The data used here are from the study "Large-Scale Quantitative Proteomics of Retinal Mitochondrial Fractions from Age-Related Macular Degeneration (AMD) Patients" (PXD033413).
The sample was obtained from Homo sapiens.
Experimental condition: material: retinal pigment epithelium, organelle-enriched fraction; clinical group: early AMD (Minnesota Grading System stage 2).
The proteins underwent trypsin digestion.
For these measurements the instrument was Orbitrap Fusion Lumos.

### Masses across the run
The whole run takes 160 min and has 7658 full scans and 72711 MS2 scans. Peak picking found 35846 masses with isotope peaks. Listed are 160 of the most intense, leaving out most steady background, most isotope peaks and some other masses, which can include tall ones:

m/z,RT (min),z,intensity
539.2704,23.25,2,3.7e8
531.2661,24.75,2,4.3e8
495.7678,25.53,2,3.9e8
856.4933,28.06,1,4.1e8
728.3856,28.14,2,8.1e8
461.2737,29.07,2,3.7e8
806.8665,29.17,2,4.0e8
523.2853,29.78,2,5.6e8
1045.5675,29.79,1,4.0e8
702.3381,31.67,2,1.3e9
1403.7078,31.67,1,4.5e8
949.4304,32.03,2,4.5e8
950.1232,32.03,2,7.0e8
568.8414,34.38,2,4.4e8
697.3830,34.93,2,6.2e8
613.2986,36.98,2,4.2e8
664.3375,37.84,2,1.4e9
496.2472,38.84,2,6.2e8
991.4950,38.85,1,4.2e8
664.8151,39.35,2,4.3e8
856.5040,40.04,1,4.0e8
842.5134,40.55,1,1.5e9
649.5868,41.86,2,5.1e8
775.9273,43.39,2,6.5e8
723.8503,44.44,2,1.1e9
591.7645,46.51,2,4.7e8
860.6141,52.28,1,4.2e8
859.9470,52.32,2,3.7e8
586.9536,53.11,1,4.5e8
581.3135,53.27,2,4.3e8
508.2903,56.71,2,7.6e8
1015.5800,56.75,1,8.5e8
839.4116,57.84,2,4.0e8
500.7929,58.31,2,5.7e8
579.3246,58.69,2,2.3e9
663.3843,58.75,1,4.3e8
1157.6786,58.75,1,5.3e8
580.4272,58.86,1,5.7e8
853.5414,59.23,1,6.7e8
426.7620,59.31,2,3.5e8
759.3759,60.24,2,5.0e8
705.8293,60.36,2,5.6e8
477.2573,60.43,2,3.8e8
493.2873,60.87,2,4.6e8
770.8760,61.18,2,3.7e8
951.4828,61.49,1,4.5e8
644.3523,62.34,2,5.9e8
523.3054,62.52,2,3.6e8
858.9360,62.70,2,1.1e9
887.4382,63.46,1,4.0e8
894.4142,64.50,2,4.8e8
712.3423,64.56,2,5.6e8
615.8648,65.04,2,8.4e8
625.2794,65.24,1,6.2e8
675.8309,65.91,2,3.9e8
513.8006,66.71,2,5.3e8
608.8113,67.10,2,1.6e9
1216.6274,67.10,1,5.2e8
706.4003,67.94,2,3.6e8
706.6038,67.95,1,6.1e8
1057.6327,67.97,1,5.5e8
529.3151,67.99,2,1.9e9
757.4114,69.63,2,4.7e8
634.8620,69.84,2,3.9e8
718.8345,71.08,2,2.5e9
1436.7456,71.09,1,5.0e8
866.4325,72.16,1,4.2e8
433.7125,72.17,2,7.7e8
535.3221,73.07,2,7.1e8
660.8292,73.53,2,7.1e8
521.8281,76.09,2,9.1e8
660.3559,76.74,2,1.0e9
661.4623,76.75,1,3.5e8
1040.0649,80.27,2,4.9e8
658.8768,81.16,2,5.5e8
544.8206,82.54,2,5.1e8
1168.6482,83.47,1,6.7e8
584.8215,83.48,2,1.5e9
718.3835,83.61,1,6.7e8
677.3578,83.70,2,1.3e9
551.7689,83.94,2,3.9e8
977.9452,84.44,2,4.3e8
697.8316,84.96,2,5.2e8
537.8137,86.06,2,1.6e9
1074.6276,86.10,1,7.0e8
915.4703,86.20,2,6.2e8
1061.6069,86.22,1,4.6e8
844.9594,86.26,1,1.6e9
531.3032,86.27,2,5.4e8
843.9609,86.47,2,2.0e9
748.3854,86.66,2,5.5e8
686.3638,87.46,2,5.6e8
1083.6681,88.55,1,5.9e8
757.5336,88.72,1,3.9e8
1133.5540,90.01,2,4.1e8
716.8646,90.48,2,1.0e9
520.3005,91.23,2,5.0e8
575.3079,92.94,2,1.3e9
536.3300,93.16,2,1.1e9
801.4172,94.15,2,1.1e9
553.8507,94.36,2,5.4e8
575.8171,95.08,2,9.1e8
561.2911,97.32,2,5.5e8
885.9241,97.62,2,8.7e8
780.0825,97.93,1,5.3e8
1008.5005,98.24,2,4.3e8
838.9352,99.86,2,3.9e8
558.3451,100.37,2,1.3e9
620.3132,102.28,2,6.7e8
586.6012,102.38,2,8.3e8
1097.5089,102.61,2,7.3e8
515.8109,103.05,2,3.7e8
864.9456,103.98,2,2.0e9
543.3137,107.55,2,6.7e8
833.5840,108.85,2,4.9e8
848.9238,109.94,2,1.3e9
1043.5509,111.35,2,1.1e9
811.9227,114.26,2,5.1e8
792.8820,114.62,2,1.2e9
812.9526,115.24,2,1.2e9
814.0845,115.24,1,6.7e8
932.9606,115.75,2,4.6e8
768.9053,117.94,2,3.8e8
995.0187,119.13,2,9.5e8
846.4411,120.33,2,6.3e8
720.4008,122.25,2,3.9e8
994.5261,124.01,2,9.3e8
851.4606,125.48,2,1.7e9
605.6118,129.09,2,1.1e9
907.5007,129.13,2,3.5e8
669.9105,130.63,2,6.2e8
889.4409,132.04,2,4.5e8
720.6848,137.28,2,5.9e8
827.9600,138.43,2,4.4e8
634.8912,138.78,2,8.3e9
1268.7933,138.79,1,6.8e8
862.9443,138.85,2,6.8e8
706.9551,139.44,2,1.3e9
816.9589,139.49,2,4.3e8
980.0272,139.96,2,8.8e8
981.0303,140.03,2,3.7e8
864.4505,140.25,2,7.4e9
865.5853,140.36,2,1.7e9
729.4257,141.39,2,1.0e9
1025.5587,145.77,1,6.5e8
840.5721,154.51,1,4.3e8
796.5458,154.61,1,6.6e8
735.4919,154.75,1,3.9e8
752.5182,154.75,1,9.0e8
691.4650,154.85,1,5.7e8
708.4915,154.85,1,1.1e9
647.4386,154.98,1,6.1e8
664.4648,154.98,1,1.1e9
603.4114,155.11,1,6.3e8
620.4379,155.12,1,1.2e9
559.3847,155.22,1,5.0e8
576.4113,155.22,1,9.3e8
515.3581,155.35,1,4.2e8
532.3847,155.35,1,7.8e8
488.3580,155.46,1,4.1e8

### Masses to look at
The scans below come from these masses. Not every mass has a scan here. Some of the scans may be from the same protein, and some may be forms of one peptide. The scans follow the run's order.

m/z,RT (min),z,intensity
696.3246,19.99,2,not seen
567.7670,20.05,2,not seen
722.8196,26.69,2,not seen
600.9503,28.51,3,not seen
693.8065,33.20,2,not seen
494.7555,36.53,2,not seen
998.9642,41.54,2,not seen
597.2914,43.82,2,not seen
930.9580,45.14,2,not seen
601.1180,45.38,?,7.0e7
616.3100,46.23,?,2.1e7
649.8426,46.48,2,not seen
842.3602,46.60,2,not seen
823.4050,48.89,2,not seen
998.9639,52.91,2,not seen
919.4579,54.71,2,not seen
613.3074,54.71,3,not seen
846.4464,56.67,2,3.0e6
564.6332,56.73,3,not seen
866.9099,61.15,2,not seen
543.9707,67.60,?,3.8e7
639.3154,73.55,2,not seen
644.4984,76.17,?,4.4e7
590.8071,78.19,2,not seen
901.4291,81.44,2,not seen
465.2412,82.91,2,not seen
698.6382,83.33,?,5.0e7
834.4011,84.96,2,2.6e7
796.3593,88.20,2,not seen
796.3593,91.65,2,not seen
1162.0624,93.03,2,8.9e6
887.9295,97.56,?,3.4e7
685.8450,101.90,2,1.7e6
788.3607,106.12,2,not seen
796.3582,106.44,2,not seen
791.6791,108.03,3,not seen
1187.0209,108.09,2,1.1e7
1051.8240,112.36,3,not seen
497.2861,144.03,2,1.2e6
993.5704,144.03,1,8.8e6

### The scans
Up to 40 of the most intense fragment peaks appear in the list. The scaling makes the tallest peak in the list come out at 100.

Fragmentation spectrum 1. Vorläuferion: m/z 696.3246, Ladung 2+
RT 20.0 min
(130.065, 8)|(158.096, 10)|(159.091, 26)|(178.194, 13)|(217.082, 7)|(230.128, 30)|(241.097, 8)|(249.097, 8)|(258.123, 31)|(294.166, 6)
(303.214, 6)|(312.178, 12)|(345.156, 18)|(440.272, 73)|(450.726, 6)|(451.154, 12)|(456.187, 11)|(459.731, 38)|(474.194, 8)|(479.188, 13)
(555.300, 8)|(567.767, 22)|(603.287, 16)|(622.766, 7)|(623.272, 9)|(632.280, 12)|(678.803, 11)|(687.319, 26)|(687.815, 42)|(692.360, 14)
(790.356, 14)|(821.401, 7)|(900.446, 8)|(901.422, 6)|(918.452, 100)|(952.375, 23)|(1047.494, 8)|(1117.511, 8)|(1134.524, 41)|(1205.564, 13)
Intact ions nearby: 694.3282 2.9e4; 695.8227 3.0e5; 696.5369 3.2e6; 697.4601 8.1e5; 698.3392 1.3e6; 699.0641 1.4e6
Putative peptide: WASEPEHDHRK
Confidence: 0.99
Fragment assignments:
y2	303.214
y3	440.272
y4	555.300
y5	692.360
y6	821.401
y7	918.452
y7++	459.731
y8	1047.494
y9	1134.524
y9++	567.767
y10	1205.564
y10++	603.287
b2	258.123
b3	345.156
b4	474.194
b8	952.375
b10++	623.272
y7-H2O	900.446
y7-NH3	901.422
y7-H2O++	450.726
y9-NH3	1117.511
b4-H2O	456.187
a2	230.128
parent-H2O++	687.319
parent-NH3++	687.815
internal-SE	217.082
internal-HR	294.166
internal-PEHD	479.188
immonium W	159.091

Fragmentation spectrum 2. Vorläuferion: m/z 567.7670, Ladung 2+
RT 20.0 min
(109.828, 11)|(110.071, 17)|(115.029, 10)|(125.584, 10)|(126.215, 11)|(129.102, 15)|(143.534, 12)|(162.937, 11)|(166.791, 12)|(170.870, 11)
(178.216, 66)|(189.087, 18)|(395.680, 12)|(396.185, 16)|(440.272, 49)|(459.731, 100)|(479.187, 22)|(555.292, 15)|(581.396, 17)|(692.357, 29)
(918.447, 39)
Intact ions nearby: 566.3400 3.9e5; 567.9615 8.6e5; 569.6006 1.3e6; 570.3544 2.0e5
Compared with scan 1, this peptide measures about 257.12 Da lighter. The peaks in common include that scan's y3, y4, y5, y7 and y7++.
Putative peptide: SEPEHDHRK
Confidence: 0.99
Fragment assignments:
y3	440.272
y4	555.292
y5	692.357
y7	918.447
y7++	459.731
y1-H2O	129.102
a2	189.087
internal-PEHD	479.187
immonium H	110.071

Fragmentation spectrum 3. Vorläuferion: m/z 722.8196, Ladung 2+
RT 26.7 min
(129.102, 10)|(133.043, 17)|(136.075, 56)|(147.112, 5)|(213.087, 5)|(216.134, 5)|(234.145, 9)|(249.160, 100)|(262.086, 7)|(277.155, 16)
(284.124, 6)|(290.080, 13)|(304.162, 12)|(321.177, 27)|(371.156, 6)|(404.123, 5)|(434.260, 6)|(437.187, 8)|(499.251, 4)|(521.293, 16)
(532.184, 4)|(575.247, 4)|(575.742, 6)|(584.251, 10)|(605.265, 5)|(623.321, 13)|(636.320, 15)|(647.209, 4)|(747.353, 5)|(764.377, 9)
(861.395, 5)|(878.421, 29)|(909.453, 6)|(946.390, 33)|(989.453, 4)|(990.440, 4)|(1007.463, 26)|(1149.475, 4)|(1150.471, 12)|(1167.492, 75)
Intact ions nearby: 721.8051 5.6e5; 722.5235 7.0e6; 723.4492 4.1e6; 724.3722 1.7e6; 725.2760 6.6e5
Putative peptide: YIC[Carbamidomethyl]ENQDSISSK at M+1
Confidence: 0.90
Fragment assignments:
y1	147.112
y2	234.145
y3	321.177
y4	434.260
y5	521.293
y6	636.320
y7	764.377
y8	878.421
y9	1007.463
y10	1167.492
y10++	584.251
b2	277.155
b3	437.187
y1-H2O	129.102
y2-H2O	216.134
y7-NH3	747.353
y8-NH3	861.395
y9-H2O	989.453
y9-NH3	990.440
y10-H2O	1149.475
y10-NH3	1150.471
y10-H2O++	575.247
y10-NH3++	575.742
a2	249.160
internal-C[Carbamidomethyl]E-CO	262.086
internal-C[Carbamidomethyl]E	290.080
internal-C[Carbamidomethyl]EN	404.123
internal-C[Carbamidomethyl]ENQ	532.184
immonium C(cam)	133.043
immonium Y	136.075

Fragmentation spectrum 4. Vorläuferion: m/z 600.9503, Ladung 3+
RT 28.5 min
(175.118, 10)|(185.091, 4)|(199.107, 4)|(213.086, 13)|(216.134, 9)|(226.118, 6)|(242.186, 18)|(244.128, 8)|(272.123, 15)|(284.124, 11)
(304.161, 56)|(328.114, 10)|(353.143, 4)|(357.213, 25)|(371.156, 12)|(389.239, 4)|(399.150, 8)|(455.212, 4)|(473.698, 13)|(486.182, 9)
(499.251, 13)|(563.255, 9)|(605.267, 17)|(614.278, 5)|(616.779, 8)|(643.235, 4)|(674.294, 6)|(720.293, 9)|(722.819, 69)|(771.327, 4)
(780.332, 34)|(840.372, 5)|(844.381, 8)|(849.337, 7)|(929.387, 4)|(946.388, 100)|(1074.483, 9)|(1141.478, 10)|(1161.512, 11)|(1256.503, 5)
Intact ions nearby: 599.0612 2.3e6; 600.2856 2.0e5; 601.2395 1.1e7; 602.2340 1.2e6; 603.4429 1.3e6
Putative peptide: IKDPDASKPEDWDER
Confidence: 0.99
Fragment assignments:
y1	175.118
y2	304.161
y4	605.267
y5	720.293
y6	849.337
y7	946.388
y7++	473.698
y8	1074.483
y9	1161.512
y10++	616.779
y11++	674.294
y12++	722.819
y13++	780.332
y14++	844.381
y14+++	563.255
b2	242.186
b3	357.213
y13-H2O++	771.327
internal-DP-CO	185.091
internal-DP	213.086
internal-SK	216.134
internal-KD	244.128
internal-PDA	284.124
internal-DPD	328.114
internal-PDAS	371.156
internal-DPDA	399.150
internal-PDASK	499.251
internal-PEDWD	643.235

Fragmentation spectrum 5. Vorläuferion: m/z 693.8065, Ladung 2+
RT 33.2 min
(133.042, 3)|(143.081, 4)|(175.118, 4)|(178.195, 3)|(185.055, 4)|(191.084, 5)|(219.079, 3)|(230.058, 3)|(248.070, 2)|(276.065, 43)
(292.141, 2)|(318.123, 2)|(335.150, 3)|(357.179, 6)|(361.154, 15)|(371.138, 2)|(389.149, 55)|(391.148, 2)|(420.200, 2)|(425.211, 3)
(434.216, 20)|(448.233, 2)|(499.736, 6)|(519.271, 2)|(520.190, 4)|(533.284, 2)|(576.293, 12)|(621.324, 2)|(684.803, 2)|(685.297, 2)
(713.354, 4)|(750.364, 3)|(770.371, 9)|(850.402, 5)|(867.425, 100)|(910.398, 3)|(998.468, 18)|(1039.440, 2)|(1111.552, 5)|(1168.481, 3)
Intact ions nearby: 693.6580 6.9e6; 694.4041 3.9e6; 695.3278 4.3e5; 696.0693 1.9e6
Putative peptide: C[Carbamidomethyl]DIMPGHGAIC[Carbamidomethyl]R
Confidence: 0.99
Fragment assignments:
y1	175.118
y2	335.150
y3	448.233
y4	519.271
y5	576.293
y6	713.354
y6++	357.179
y7	770.371
y8	867.425
y8++	434.216
y9	998.468
y9++	499.736
y10	1111.552
b2	276.065
b3	389.149
b4	520.190
y2-NH3	318.123
y8-NH3	850.402
b3-H2O	371.138
a1	133.042
a2	248.070
a3	361.154
parent-H2O++	684.803
parent-NH3++	685.297
internal-PGH	292.141
internal-PGHGA	420.200
internal-PGHGAI	533.284

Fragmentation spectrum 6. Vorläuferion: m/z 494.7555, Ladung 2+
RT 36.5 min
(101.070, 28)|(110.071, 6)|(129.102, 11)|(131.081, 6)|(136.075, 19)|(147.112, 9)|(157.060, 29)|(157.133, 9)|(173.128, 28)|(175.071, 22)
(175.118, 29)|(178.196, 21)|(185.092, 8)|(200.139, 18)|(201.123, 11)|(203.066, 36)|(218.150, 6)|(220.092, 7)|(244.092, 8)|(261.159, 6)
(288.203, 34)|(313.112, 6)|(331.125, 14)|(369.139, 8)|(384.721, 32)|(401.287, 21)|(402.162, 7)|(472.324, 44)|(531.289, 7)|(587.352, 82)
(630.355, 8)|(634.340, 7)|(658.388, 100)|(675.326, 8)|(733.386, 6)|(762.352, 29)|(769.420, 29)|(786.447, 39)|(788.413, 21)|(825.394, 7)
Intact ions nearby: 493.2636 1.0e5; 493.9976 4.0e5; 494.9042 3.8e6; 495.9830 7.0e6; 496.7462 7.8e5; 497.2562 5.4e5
Putative peptide: SDQADAILR
Confidence: 0.99
Fragment assignments:
y1	175.118
y2	288.203
y3	401.287
y4	472.324
y5	587.352
y6	658.388
y7	786.447
b2	203.066
b3	331.125
b4	402.162
y7-NH3	769.420
y7-H2O++	384.721
b3-H2O	313.112
a2	175.071
internal-DQ	244.092
immonium Q	101.070

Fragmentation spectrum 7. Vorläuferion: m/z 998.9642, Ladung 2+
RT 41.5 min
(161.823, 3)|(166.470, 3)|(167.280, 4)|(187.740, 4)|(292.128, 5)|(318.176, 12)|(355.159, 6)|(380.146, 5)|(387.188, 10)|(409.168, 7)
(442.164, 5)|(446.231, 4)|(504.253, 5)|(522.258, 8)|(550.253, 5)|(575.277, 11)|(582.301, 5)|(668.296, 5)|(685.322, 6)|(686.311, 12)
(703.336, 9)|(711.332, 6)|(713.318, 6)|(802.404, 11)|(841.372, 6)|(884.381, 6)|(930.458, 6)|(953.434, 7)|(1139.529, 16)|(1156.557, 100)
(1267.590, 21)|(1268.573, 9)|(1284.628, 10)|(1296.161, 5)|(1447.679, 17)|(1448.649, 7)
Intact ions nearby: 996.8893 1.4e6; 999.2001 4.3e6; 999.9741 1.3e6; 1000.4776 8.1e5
Putative peptide: IGTDYYQPEQVQEQNGK
Confidence: 0.99
Fragment assignments:
y3	318.176
y4	446.231
y5	575.277
y6	703.336
y7	802.404
y8	930.458
y10	1156.557
y11	1284.628
y12	1447.679
b4	387.188
b5	550.253
b6	713.318
b7	841.372
y6-H2O	685.322
y6-NH3	686.311
y10-NH3	1139.529
y11-NH3	1267.590
a5	522.258
internal-YQ	292.128
internal-QPE	355.159
internal-TDY	380.146
internal-DYY	442.164
internal-PEQVQE	711.332

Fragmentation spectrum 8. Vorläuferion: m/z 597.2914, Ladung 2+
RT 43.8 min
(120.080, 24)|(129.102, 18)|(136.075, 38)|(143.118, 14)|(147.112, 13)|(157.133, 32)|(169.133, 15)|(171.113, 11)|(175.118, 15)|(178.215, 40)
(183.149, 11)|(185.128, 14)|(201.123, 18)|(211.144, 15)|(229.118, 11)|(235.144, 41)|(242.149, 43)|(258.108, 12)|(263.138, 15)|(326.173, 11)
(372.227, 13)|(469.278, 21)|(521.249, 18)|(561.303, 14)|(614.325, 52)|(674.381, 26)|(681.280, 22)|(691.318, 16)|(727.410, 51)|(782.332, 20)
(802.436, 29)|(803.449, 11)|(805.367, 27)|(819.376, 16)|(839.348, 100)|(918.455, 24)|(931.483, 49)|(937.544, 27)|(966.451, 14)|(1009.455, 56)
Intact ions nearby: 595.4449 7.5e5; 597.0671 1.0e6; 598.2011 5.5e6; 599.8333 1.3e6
Putative peptide: ALGLGTC[Carbamidomethyl]SGMAR
Confidence: 0.99
Fragment assignments:
y1	175.118
y5	521.249
y6	681.280
y7	782.332
y8	839.348
y10	1009.455
b2	185.128
b3	242.149
a2	157.133

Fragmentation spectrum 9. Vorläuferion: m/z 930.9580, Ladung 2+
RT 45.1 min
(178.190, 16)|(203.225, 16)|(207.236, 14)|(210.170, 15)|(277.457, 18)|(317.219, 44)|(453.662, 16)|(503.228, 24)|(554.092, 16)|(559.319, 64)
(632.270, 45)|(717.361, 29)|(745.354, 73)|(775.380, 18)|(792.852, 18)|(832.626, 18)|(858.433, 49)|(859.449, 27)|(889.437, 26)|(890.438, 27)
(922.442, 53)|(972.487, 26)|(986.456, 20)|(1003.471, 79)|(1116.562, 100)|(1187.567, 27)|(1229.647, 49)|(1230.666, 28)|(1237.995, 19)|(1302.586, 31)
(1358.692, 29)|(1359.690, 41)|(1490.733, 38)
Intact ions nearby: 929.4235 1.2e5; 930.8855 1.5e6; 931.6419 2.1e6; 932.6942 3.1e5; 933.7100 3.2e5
Putative peptide: KGGEMEILNNTDNQGIK
Confidence: 0.99
Fragment assignments:
y3	317.219
y5	559.319
y8	889.437
y9	1003.471
y10	1116.562
y11	1229.647
y12	1358.692
b5	503.228
b6	632.270
b7	745.354
b8	858.433
b9	972.487
b11	1187.567
b12	1302.586
y9-NH3	986.456
b15-NH3++	792.852
a7	717.361
parent-NH3++	922.442
y8 M+1	890.438
y12 M+1	1359.690

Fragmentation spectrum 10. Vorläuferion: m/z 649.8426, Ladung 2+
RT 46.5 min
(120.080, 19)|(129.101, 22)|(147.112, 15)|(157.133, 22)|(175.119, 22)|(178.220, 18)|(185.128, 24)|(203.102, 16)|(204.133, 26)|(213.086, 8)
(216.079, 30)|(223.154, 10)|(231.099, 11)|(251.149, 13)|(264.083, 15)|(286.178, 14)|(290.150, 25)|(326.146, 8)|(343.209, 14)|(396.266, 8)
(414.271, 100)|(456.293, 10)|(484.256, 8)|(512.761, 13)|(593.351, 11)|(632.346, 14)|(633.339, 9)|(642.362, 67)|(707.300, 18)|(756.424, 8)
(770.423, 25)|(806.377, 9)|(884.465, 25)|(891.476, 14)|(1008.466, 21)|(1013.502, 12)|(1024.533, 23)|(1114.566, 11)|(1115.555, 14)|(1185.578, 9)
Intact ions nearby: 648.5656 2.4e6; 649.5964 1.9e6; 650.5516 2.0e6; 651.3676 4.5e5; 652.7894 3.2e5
Putative peptide: IATENGAPMPLGK
Confidence: 0.99
Fragment assignments:
y1	147.112
y2	204.133
y4	414.271
y6	642.362
y8	770.423
y9	884.465
y10	1013.502
y11	1114.566
y12	1185.578
b2	185.128
b3	286.178
y1-H2O	129.101
a2	157.133
internal-TE-CO	203.102
internal-TE-H2O	213.086
internal-TE	231.099

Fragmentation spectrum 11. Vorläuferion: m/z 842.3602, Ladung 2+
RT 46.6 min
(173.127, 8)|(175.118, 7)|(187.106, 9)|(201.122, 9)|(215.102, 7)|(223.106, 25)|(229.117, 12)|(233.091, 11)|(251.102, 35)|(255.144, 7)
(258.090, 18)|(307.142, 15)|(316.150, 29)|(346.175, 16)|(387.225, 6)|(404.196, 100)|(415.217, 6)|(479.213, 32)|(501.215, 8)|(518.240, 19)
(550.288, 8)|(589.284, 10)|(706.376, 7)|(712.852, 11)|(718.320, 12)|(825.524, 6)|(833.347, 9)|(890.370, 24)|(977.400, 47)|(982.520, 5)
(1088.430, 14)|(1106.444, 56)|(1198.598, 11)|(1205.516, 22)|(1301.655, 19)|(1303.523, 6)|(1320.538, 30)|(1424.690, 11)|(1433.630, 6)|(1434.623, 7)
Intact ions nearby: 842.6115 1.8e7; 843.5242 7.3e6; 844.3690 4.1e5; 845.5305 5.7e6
Putative peptide: YSLDVESGDEANPC[Carbamidomethyl]K
Confidence: 0.99
Fragment assignments:
y2	307.142
y3	404.196
y4	518.240
y5	589.284
y6	718.320
y7	833.347
y8	890.370
y9	977.400
y10	1106.444
y11	1205.516
y12	1320.538
y13	1433.630
b2	251.102
b4	479.213
y4-NH3	501.215
y10-H2O	1088.430
y12-NH3	1303.523
b2-H2O	233.091
b3-H2O	346.175
a2	223.106
internal-SL-CO	173.127
internal-DV-CO	187.106
internal-SL	201.122
internal-DV	215.102
internal-LD	229.117
internal-PC[Carbamidomethyl]	258.090
internal-SLD	316.150
internal-SLDV	415.217
y13 M+1	1434.623

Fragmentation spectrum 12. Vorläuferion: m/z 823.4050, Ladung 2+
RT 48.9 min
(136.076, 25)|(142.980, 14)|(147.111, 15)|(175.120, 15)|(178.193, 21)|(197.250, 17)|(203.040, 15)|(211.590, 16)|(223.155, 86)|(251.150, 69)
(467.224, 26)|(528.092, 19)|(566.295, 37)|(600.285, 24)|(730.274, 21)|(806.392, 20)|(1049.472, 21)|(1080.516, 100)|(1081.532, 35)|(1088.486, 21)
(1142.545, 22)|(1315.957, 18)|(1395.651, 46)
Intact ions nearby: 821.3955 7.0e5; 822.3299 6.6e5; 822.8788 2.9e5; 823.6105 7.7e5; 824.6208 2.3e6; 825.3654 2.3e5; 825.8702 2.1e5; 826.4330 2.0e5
Putative peptide: HISEVPGVDDYSVTK
Confidence: 0.90
Fragment assignments:
y1	147.111
y10	1080.516
y13	1395.651
b2	251.150
b4	467.224
b5	566.295
b10	1049.472
a2	223.155
immonium Y	136.076

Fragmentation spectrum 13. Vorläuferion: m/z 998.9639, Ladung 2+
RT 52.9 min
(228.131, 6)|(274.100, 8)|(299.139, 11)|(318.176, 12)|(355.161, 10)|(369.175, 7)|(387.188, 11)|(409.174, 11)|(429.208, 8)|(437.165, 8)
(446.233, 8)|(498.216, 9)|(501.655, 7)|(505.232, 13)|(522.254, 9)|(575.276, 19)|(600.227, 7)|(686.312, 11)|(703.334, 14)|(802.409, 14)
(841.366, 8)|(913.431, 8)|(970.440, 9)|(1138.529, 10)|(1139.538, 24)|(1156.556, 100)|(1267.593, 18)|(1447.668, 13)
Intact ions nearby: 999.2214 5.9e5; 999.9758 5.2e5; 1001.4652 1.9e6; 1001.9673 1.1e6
The same precursor as scan 7, but 11 min later. The peaks in common include that scan's b7, y3, y4, y5, y6, y7, y10 and y12.
Putative peptide: IGTDYYQPEQVQEQNGK
Confidence: 0.99
Fragment assignments:
y3	318.176
y4	446.233
y5	575.276
y6	703.334
y7	802.409
y10	1156.556
y12	1447.668
b4	387.188
b7	841.366
y4-NH3	429.208
y6-NH3	686.312
y8-NH3	913.431
y10-H2O	1138.529
y10-NH3	1139.538
y11-NH3	1267.593
b4-H2O	369.175
internal-QV	228.131
internal-GTD	274.100
internal-QPE	355.161
internal-GTDY	437.165

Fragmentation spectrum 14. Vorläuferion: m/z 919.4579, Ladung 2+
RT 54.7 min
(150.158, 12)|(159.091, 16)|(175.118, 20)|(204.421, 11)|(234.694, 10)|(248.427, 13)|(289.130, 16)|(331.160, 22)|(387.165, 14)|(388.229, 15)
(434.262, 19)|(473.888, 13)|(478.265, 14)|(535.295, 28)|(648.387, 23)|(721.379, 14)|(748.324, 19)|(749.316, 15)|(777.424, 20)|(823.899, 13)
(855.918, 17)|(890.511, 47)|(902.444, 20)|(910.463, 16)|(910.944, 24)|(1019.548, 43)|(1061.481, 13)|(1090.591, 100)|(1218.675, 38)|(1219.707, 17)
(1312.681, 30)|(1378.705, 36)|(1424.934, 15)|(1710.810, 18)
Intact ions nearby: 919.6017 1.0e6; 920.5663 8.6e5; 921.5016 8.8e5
Putative peptide: KSDEC[Carbamidomethyl]KAEIELFVNR
Confidence: 0.99
Fragment assignments:
y1	175.118
y3	388.229
y4	535.295
y5	648.387
y6	777.424
y7	890.511
y8	1019.548
y9	1090.591
y10	1218.675
y11	1378.705
b3	331.160
b6	748.324
b9	1061.481
b14-NH3++	823.899
parent-H2O++	910.463
parent-NH3++	910.944
internal-C[Carbamidomethyl]K	289.130

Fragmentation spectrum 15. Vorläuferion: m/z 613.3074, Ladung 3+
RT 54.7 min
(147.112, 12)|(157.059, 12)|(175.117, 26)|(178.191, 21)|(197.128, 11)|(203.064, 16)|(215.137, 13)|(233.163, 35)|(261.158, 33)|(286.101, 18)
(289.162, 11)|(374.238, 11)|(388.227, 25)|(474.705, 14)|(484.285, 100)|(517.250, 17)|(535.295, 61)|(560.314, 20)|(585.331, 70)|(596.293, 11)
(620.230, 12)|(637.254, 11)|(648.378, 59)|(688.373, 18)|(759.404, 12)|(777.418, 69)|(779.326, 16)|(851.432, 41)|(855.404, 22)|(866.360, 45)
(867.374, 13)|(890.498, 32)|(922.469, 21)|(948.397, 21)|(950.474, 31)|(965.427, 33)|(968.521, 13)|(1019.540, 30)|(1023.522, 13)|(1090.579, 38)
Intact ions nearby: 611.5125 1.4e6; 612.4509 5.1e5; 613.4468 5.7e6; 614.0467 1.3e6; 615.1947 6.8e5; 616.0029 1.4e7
The same neutral mass as scan 14, at another charge and at about the same time. Shared peaks include scan 14's y1, y3, y4, y5, y6, y7, y8 and y9.
Putative peptide: KSDEC[Carbamidomethyl]KAEIELFVNR
Confidence: 0.99
Fragment assignments:
y1	175.117
y2	289.162
y3	388.227
y4	535.295
y5	648.378
y6	777.418
y7	890.498
y8	1019.540
y9	1090.579
y14++	855.404
b5	620.230
b8	948.397
b8++	474.705
y6-H2O	759.404
Likely interfering peptide: SDTAYQWNLK (2+), giving y1 147.112, b2 203.064, y3 374.238, y4 560.314, y5 688.373, y6 851.432, y7 922.469, y8 1023.522

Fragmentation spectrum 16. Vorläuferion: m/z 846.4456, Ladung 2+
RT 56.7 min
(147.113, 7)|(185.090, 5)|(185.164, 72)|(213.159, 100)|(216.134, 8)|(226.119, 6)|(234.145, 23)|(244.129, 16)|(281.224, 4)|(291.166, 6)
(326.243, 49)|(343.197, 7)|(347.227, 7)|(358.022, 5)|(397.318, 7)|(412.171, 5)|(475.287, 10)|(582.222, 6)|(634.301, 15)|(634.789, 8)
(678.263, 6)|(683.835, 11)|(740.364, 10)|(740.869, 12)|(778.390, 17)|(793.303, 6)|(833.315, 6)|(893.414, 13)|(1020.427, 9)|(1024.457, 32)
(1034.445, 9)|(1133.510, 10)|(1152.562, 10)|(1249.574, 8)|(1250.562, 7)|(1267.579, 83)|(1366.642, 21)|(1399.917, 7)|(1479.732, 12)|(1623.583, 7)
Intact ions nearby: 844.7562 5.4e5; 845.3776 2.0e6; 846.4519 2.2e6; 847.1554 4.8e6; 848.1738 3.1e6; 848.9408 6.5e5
Putative peptide: LVLVDKMDSTDQISK
Confidence: 0.99
Fragment assignments:
y1	147.113
y2	234.145
y3	347.227
y4	475.287
y7	778.390
y8	893.414
y9	1024.457
y10	1152.562
y11	1267.579
y11++	634.301
y12	1366.642
y12++	683.835
y13	1479.732
y13++	740.364
b2	213.159
b3	326.243
y2-H2O	216.134
y11-H2O	1249.574
y11-NH3	1250.562
a2	185.164
internal-DK	244.129
internal-VDK	343.197
y13++ M+1	740.869

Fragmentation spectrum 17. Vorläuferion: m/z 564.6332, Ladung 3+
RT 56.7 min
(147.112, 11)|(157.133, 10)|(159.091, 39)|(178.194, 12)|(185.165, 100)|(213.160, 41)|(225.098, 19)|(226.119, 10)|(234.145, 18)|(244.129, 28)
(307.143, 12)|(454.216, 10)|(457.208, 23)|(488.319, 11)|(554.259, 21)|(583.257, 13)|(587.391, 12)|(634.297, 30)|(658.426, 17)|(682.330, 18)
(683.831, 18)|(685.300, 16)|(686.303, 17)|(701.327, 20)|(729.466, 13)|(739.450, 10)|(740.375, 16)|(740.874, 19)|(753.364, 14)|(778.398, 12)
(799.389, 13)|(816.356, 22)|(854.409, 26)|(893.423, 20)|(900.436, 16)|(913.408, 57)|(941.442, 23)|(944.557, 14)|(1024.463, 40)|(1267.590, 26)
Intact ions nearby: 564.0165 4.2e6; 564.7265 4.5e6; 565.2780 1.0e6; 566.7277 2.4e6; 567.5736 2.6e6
Same neutral mass as scan 16, in a different charge state and at about the same time. Shared peaks include scan 16's y2, y7, y8, y9, y11, y11++, y12++ and y13++.
Putative peptide: LVLVDKMDSTDQISK
Confidence: 0.99
Fragment assignments:
y1	147.112
y2	234.145
y7	778.398
y8	893.423
y9	1024.463
y11	1267.590
y11++	634.297
y12++	683.831
y13++	740.375
b2	213.160
a2	185.165
y13++ M+1	740.874
Likely interfering peptide: LATNAAVTVLR (2+), giving y4 488.319, y5 587.391, y6 658.426, y7 729.466, y9 944.557

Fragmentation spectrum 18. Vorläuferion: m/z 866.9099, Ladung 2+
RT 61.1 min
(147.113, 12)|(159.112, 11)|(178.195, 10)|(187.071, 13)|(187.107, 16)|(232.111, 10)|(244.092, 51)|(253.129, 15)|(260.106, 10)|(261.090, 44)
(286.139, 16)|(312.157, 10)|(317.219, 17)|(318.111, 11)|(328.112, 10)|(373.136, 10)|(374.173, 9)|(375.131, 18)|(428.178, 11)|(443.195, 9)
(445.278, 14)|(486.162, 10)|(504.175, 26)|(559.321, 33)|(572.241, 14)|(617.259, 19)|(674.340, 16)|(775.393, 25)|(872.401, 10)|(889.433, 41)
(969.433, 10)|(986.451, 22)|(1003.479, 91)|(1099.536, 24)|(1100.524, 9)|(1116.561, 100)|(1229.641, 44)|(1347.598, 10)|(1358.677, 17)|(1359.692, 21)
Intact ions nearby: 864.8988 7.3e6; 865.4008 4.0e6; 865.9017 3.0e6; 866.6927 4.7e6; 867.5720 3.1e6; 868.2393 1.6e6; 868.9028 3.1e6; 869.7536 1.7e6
Relative to scan 9, this peptide measures about 128.10 Da lighter. Shared peaks include that scan's y3, y5, y8, y9, y10, y11 and y12. Shifted by that mass: scan 9's b5 to 375.131 (b4 here), b6 to 504.175 (b5 here), b7 to 617.259 (b6 here).
Putative peptide: GGEMEILNNTDNQGIK
Confidence: 0.99
Fragment assignments:
y1	147.113
y3	317.219
y4	445.278
y5	559.321
y6	674.340
y7	775.393
y8	889.433
y9	1003.479
y10	1116.561
y11	1229.641
y12	1358.677
b3	244.092
b4	375.131
b5	504.175
b6	617.259
y8-NH3	872.401
y9-NH3	986.451
y10-NH3	1099.536
b5-H2O	486.162
internal-GE	187.071
internal-EM	261.090
internal-GEM	318.111
internal-MEI	374.173
y12 M+1	1359.692

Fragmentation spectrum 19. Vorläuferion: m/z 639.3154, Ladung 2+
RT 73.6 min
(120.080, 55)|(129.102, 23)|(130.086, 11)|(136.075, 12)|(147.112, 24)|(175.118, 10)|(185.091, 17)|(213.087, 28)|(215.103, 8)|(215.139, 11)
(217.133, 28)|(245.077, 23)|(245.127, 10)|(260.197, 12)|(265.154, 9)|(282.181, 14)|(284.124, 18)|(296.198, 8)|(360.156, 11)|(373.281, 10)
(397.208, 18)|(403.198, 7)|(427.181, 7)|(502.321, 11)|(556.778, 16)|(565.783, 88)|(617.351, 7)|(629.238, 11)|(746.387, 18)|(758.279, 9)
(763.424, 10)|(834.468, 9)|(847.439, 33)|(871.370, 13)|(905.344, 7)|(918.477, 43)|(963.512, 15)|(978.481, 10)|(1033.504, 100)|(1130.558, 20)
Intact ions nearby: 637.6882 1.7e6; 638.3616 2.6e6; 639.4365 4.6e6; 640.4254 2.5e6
Putative peptide: FPDATEDELLK
Confidence: 0.99
Fragment assignments:
y1	147.112
y2	260.197
y3	373.281
y4	502.321
y5	617.351
y6	746.387
y7	847.439
y8	918.477
y9	1033.504
y10	1130.558
y10++	565.783
b2	245.127
b3	360.156
b8	905.344
y1-H2O	129.102
y1-NH3	130.086
y10-H2O++	556.778
a2	217.133
internal-PD-CO	185.091
internal-PD	213.087
internal-ED	245.077
internal-PDA	284.124
internal-PDATED	629.238
immonium F	120.080

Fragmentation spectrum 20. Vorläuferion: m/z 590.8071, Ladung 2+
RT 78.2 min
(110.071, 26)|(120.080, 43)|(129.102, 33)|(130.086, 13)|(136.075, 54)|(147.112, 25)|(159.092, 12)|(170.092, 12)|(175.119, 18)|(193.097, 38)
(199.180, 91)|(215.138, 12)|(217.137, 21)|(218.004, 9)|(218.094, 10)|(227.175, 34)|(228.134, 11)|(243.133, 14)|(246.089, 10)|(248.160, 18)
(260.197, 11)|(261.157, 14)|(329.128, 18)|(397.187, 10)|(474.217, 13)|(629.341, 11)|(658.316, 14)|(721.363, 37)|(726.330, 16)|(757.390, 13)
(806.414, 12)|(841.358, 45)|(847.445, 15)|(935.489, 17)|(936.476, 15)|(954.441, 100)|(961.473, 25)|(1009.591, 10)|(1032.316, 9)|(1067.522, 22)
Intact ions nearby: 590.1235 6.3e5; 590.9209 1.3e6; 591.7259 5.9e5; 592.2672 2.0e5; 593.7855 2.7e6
Putative peptide: LLLDDSFETK
Confidence: 0.99
Fragment assignments:
y1	147.112
y2	248.160
y6	726.330
y7	841.358
y8	954.441
y9	1067.522
b2	227.175
y1-H2O	129.102
y1-NH3	130.086
a2	199.180
immonium F	120.080

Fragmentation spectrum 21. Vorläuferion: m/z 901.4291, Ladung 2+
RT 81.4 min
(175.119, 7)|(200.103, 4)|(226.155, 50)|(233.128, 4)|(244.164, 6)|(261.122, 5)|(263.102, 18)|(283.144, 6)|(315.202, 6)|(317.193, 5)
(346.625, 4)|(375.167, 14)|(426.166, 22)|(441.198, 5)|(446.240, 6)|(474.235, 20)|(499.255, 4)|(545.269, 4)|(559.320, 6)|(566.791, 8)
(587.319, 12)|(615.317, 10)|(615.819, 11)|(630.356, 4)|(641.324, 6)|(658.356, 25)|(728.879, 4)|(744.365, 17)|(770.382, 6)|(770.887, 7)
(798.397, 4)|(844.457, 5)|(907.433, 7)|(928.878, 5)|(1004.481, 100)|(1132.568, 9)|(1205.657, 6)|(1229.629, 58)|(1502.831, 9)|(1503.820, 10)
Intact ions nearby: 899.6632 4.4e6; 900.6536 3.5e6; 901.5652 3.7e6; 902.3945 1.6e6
Putative peptide: FDYFPKPYPNSEAAR
Confidence: 0.99
Fragment assignments:
y1	175.119
y3	317.193
y4	446.240
y7	744.365
y8	907.433
y9	1004.481
y10	1132.568
y10++	566.791
y11	1229.629
y11++	615.317
y13++	770.382
b2	263.102
b3	426.166
internal-PK	226.155
internal-PY-CO	233.128
internal-PY	261.122
internal-YPN	375.167
y11++ M+1	615.819
y13++ M+1	770.887

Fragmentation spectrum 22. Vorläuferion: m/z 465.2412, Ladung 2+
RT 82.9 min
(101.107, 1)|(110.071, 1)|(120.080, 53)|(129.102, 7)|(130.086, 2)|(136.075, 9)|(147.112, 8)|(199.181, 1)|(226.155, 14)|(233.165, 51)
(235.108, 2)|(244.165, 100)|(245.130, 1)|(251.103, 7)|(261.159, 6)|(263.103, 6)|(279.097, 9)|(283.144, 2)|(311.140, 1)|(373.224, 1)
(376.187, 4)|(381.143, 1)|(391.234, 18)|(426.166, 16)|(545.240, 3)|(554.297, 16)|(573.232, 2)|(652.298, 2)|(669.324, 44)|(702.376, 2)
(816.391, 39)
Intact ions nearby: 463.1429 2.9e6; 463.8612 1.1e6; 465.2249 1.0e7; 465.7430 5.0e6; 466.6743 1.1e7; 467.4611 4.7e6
Putative peptide: LFDYFPK
Confidence: 0.99
Fragment assignments:
y1	147.112
y2	244.165
y3	391.234
y4	554.297
y5	669.324
y6	816.391
b2	261.159
b3	376.187
y1-H2O	129.102
y1-NH3	130.086
y2-H2O	226.155
y3-H2O	373.224
y5-NH3	652.298
a2	233.165
internal-FD-CO	235.108
internal-FP	245.130
internal-DY-CO	251.103
internal-FD	263.103
internal-DY	279.097
internal-YF-CO	283.144
internal-YF	311.140
internal-FDY	426.166
internal-FDYF	573.232
immonium K	101.107
immonium F	120.080
immonium Y	136.075

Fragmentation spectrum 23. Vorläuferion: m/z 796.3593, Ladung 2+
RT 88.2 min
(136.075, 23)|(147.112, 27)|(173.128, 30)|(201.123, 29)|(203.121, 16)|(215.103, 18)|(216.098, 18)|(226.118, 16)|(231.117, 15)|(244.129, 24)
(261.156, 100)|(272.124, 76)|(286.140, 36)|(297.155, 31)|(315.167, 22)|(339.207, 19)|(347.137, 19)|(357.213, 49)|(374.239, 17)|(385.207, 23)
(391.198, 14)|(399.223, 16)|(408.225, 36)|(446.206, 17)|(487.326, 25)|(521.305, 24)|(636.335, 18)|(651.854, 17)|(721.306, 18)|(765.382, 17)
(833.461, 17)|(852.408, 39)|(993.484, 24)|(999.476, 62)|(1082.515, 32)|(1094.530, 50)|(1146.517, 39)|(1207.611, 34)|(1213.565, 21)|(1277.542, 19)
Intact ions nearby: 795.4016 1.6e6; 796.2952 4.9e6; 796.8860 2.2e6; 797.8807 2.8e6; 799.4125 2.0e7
Putative peptide: VTNMM[Oxidation]FSEDLFNK
Confidence: 0.99
Fragment assignments:
y1	147.112
y2	261.156
y3	408.225
y4	521.305
y5	636.335
y6	765.382
y7	852.408
y8	999.476
y9	1146.517
y10	1277.542
b2	201.123
b3	315.167
b4	446.206
y2-NH3	244.129
y3-NH3	391.198
y9-CH4SO	1082.515
b3-H2O	297.155
a2	173.128
internal-TN	216.098
internal-TNM	347.137
Likely interfering peptide: VDGLLTC[Carbamidomethyl]C[Carbamidomethyl]SVLINK (2+), giving b2 215.103, b3 272.124, y3 374.239, b4 385.207, y4 487.326, y8 993.484, y9 1094.530, y10 1207.611

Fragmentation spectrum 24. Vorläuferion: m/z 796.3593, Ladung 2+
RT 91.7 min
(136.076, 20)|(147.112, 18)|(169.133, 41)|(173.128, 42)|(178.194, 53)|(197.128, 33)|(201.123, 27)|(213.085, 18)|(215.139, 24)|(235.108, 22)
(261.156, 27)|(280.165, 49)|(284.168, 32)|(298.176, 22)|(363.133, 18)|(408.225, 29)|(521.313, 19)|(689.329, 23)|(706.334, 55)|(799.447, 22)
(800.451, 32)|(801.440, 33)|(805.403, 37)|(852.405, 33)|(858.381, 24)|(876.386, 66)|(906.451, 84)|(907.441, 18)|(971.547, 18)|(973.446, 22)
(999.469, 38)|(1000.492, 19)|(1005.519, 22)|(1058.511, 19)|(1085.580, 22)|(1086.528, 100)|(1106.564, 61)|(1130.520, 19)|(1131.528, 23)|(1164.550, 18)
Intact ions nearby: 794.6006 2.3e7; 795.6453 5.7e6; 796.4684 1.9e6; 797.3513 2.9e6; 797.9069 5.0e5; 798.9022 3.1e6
The same precursor as scan 23, but 3 min later. A modification may sit on another residue here, which would move the fragments between the two sites. Shared peaks include that scan's b2, y1, y2, y3, y4, y7 and y8.
Putative peptide: VTNM[Oxidation]MFSEDLFNK
Confidence: 0.95
Fragment assignments:
y1	147.112
y2	261.156
y3	408.225
y4	521.313
y7	852.405
y8	999.469
y9	1130.520
b2	201.123
a2	173.128
y9 M+1	1131.528
Likely interfering peptide: EIYFHGEPIPVTVTVTNNTEK (3+), giving y6 706.334, y7 805.403, b7 876.386, y8 906.451, b8 973.446, y9 1005.519, b9 1086.528, y10 1106.564

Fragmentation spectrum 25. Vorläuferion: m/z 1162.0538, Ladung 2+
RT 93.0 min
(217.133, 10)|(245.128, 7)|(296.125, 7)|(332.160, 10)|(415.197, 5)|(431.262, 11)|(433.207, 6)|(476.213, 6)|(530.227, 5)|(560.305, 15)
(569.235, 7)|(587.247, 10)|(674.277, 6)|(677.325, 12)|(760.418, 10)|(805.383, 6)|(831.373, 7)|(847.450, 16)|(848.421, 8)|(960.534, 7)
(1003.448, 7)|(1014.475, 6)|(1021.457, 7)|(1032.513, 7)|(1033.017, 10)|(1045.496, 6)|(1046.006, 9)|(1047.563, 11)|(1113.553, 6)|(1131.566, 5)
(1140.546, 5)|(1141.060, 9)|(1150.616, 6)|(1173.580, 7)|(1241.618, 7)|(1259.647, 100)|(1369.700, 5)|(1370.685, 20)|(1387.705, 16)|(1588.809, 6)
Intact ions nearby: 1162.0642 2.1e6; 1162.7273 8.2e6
Putative peptide: ESPFSGSSRQ[Deamidated]PDSLSSIENAVK
Confidence: 0.65
Alternative assignments: ESPFSGSSRQPDSLSSIENAVK at M+1 - 0.25
Fragment assignments (top candidate):
y4	431.262
y5	560.305
y7	760.418
y8	847.450
y9	960.534
y10	1047.563
y12	1259.647
y13-H2O	1370.685
y20-NH3++	1045.496
b3-H2O	296.125
b5-H2O	530.227
b6-H2O	587.247
b7-H2O	674.277
internal-PF-CO	217.133
internal-PF	245.128
internal-SPF	332.160
internal-PFSGS	476.213
y20-NH3++ M+1	1046.006

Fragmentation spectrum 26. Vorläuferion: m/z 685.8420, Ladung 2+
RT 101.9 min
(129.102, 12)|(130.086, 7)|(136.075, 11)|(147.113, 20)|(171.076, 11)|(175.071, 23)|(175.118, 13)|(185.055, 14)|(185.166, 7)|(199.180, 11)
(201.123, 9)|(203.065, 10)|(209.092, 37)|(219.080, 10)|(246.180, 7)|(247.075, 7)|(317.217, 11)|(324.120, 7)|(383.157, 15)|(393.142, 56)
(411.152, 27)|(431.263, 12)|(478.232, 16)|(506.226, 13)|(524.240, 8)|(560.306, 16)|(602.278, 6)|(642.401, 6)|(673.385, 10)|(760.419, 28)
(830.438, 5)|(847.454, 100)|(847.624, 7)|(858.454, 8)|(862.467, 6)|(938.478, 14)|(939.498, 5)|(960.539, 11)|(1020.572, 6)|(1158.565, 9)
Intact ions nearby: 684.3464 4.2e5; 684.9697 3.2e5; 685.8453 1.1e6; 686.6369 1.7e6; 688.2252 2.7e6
Putative peptide: [Gln->pyro-Glu]-QPDSLSSIENAVK
Confidence: 0.99
Fragment assignments:
y1	147.113
y2	246.180
y3	317.217
y4	431.263
y5	560.306
y6	673.385
y7	760.419
y8	847.454
y9	960.539
b2	209.092
b3	324.120
b4	411.152
b5	524.240
y1-H2O	129.102
y1-NH3	130.086
y8-NH3	830.438
b4-H2O	393.142
b5-H2O	506.226
a4	383.157
internal-SS	175.071
internal-DS-H2O	185.055
internal-SL	201.123
internal-DS	203.065

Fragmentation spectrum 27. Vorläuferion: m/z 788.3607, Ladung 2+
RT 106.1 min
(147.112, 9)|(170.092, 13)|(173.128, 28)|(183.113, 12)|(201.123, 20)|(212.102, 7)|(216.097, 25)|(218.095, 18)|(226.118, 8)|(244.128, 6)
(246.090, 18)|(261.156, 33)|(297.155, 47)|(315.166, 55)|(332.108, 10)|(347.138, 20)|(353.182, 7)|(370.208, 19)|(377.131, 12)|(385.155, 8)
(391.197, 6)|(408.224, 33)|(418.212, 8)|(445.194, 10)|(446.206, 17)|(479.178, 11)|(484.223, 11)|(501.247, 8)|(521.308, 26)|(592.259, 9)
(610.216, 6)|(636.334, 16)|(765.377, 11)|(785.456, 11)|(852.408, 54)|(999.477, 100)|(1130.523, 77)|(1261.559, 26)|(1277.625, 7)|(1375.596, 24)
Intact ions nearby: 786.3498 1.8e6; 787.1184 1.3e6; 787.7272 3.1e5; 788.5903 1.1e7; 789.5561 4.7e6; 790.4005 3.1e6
Against scan 23, the neutral mass is about 16.00 Da lighter. Recurring here: scan 23's y1, y2, y3, y4, y5, y6, y7 and y8. Shifted by that mass: that scan's y9 to 1130.523, y10 to 1261.559.
Putative peptide: VTNMMFSEDLFNK
Confidence: 0.99
Fragment assignments:
y1	147.112
y2	261.156
y3	408.224
y4	521.308
y5	636.334
y6	765.377
y7	852.408
y8	999.477
y9	1130.523
y10	1261.559
y11	1375.596
b2	201.123
b3	315.166
b4	446.206
y2-NH3	244.128
y3-NH3	391.197
b2-H2O	183.113
b3-H2O	297.155
a2	173.128
a4	418.212
internal-TN	216.097
internal-NM-CO	218.095
internal-NM	246.090
internal-SED	332.108
internal-TNM	347.138
internal-NMM	377.131
internal-SEDL	445.194
internal-FSED	479.178

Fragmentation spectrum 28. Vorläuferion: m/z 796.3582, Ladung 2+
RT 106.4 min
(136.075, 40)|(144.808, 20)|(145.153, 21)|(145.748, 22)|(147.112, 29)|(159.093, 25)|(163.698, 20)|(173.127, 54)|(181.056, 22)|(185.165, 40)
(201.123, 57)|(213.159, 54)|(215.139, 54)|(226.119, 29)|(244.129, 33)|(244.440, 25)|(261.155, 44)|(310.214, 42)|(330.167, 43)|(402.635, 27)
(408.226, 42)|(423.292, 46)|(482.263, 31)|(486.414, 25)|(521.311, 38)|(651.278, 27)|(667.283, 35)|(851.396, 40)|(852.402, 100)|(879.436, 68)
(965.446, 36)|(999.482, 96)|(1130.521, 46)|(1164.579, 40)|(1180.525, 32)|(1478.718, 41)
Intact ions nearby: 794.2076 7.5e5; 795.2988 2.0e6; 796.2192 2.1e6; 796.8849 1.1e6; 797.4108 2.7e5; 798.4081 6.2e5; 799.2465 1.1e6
Same precursor as scan 23, but 18 min later. A modification may sit on another residue here, which would move the fragments between the two sites. The peaks in common include scan 23's b2, y1, y2, y3, y4, y7 and y8.
Putative peptide: VTNM[Oxidation]MFSEDLFNK
Confidence: 0.98
Fragment assignments:
y1	147.112
y2	261.155
y3	408.226
y4	521.311
y7	852.402
y8	999.482
y9	1130.521
b2	201.123
y2-NH3	244.129
a2	173.127

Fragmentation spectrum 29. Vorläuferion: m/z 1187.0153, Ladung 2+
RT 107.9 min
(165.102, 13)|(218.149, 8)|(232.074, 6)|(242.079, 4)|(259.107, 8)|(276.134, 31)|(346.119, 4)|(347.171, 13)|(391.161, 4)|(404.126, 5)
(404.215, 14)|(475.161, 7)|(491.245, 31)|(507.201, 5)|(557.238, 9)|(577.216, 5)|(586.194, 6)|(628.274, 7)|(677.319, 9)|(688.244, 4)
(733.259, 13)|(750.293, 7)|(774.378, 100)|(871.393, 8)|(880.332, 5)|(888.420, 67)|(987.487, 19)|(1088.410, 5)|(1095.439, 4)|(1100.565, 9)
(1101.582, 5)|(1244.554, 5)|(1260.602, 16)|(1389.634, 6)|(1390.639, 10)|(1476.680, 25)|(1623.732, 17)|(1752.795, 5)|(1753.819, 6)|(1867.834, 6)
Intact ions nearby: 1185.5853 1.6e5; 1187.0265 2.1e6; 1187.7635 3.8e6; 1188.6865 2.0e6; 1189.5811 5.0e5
Putative peptide: FQAC[Carbamidomethyl]NEFSEC[Carbamidomethyl]LVNPWSGEAK
Confidence: 0.99
Fragment assignments:
y2	218.149
y4	404.215
y5	491.245
y6	677.319
y7	774.378
y8	888.420
y9	987.487
y10	1100.565
y11	1260.602
y12	1389.634
y13	1476.680
y14	1623.732
y15	1752.795
b2	276.134
b3	347.171
b4	507.201
b6	750.293
y8-NH3	871.393
b2-NH3	259.107
b6-NH3	733.259
b7-NH3	880.332
internal-AC[Carbamidomethyl]	232.074
internal-AC[Carbamidomethyl]N	346.119
internal-NEF	391.161
internal-C[Carbamidomethyl]NE	404.126
internal-AC[Carbamidomethyl]NE	475.161
internal-PWSGE	557.238
internal-PWSGEA	628.274
y12 M+1	1390.639

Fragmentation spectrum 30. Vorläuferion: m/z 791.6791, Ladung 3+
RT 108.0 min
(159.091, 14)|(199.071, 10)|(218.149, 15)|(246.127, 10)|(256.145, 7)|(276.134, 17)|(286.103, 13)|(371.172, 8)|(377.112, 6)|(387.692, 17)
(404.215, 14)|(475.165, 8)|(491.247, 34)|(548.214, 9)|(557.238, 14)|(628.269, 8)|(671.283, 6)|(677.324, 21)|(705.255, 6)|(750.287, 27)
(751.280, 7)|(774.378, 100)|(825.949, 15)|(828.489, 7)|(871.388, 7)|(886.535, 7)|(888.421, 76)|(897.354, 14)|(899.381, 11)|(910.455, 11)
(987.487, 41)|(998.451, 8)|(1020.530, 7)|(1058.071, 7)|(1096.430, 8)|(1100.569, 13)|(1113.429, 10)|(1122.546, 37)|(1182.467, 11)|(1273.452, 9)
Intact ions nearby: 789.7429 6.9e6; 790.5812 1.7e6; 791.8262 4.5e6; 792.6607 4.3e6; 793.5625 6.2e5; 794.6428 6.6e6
The same neutral mass as scan 29, at another charge and at about the same time. The peaks in common include that scan's y2, y4, y5, y6, y7, y8, y9 and y10.
Putative peptide: FQAC[Carbamidomethyl]NEFSEC[Carbamidomethyl]LVNPWSGEAK
Confidence: 0.99
Fragment assignments:
y2	218.149
y4	404.215
y5	491.247
y5++	246.127
y6	677.324
y7	774.378
y7++	387.692
y8	888.421
y9	987.487
y10	1100.569
b2	276.134
b6	750.287
b7	897.354
b9	1113.429
b10	1273.452
y8-NH3	871.388
internal-PWS	371.172
internal-SEC[Carbamidomethyl]	377.112
internal-PWSGE	557.238
internal-PWSGEA	628.269
immonium W	159.091

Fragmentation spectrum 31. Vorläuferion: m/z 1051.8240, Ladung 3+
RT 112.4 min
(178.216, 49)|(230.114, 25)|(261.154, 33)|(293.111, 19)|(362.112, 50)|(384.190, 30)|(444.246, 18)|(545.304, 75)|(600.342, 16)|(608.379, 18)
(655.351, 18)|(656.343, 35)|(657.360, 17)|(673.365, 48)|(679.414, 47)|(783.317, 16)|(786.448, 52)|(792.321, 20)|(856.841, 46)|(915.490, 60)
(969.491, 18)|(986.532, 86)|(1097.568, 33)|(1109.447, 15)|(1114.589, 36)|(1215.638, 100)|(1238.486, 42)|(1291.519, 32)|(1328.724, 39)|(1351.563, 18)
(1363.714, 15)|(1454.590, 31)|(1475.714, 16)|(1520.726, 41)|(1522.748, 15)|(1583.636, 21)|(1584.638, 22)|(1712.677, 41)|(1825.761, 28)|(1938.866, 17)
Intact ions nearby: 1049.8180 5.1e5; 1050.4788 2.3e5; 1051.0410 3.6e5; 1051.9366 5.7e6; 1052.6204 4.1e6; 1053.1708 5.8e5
Putative peptide: NSC[Carbamidomethyl]ISEEERDAYEELLTQAEIQGNINK
Confidence: 0.99
Fragment assignments:
y2	261.154
y5	545.304
y6	673.365
y7	786.448
y8	915.490
y9	986.532
y10	1114.589
y11	1215.638
y12	1328.724
b3	362.112
b11	1291.519
b12	1454.590
b13	1583.636
b13++	792.321
b14	1712.677
b14++	856.841
b15	1825.761
b16	1938.866
y6-NH3	656.343
y10-NH3	1097.568
b13-H2O++	783.317
internal-TQ	230.114
b13 M+1	1584.638

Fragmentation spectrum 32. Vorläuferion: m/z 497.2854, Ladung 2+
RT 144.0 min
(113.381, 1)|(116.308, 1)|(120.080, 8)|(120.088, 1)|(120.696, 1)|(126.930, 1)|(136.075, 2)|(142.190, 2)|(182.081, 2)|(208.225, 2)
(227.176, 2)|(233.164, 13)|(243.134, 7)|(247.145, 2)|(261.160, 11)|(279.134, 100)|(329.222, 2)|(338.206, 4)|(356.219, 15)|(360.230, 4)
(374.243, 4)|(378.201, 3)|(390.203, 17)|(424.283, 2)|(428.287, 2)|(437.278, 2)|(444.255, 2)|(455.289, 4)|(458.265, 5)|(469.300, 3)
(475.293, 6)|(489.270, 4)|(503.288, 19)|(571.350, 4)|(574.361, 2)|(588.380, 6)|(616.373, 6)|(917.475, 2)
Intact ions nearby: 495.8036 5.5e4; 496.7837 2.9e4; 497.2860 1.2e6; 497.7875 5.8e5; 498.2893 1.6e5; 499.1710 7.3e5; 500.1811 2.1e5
Putative peptide: FLELLVPY
Confidence: 0.99
Fragment assignments:
y1	182.081
y2	279.134
y3	378.201
b2	261.160
b3	390.203
b4	503.288
b5	616.373
a2	233.164
a4	475.293
a5	588.380
internal-LL	227.176
internal-LE	243.134
internal-LEL-H2O	338.206
internal-LEL	356.219
internal-ELLV	455.289
internal-LELL	469.300
immonium F	120.080
immonium Y	136.075

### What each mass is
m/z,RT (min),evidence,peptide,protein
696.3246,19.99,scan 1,WASEPEHDHRK,CYC1
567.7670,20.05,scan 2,SEPEHDHRK,CYC1
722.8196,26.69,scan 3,YIC[Carbamidomethyl]ENQDSISSK at M+1,ALB
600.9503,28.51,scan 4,IKDPDASKPEDWDER,CALR
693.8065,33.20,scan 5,C[Carbamidomethyl]DIMPGHGAIC[Carbamidomethyl]R,IMPG2
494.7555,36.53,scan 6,SDQADAILR,IMPG2
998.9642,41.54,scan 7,IGTDYYQPEQVQEQNGK,IMPG2
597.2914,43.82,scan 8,ALGLGTC[Carbamidomethyl]SGMAR,SVOP
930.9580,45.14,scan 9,KGGEMEILNNTDNQGIK,IQGAP2
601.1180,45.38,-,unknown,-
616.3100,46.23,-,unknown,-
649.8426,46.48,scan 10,IATENGAPMPLGK,SVOP
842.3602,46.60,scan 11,YSLDVESGDEANPC[Carbamidomethyl]K,IMPG2
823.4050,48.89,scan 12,HISEVPGVDDYSVTK,IMPG2
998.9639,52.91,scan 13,IGTDYYQPEQVQEQNGK,IMPG2
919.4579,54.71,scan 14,KSDEC[Carbamidomethyl]KAEIELFVNR,TM9SF2
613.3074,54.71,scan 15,KSDEC[Carbamidomethyl]KAEIELFVNR,TM9SF2
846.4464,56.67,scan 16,LVLVDKMDSTDQISK,IMPG2
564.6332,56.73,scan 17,LVLVDKMDSTDQISK,IMPG2
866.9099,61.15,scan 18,GGEMEILNNTDNQGIK,IQGAP2
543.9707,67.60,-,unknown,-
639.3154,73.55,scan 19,FPDATEDELLK,IQGAP2
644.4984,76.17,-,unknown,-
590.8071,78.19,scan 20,LLLDDSFETK,PIK3C2A
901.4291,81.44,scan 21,FDYFPKPYPNSEAAR,CYC1
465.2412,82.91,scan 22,LFDYFPK,CYC1
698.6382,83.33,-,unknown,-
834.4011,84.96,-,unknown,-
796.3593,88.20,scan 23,VTNMM[Oxidation]FSEDLFNK,IMPG2
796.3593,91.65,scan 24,VTNM[Oxidation]MFSEDLFNK,IMPG2
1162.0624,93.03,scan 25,ESPFSGSSRQ[Deamidated]PDSLSSIENAVK (uncertain),IMPG2
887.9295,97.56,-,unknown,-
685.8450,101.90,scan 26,[Gln->pyro-Glu]-QPDSLSSIENAVK,IMPG2
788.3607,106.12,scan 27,VTNMMFSEDLFNK,IMPG2
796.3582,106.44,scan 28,VTNM[Oxidation]MFSEDLFNK,IMPG2
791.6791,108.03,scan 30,FQAC[Carbamidomethyl]NEFSEC[Carbamidomethyl]LVNPWSGEAK,IMPG2
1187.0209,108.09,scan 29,FQAC[Carbamidomethyl]NEFSEC[Carbamidomethyl]LVNPWSGEAK,IMPG2
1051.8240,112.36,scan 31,NSC[Carbamidomethyl]ISEEERDAYEELLTQAEIQGNINK,IQGAP2
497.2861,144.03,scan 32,FLELLVPY,IMPG2
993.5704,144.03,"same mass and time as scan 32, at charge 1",FLELLVPY,IMPG2

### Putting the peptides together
- Scans 1, 2, 21 and 22: 4 peptides of Cytochrome c1, heme protein, mitochondrial (CYC1, P08574). These scans cover residues 171-186 and 276-286 of its 325 residues.
- Scans 5, 6, 7, 11, 12, 13, 16, 17, 23, 24, 25, 26, 27, 28, 29, 30 and 32: 11 peptides of Interphotoreceptor matrix proteoglycan 2 (IMPG2, Q9BZV3). These scans cover residues 649-663, 705-719, 736-744, 845-861, 907-919, 931-938, 1001-1035, 1067-1078 and 1137-1158 of its 1241 residues.
- Scans 8 and 10: 2 peptides of Synaptic vesicle 2-related protein (SVOP, Q8N4V2). These scans cover residues 281-293 and 458-469 of its 548 residues.
- Scans 9, 18, 19 and 31: 4 peptides of Ras GTPase-activating-like protein IQGAP2 (IQGAP2, Q13576). These scans cover residues 274-300, 856-872 and 1088-1098 of its 1575 residues.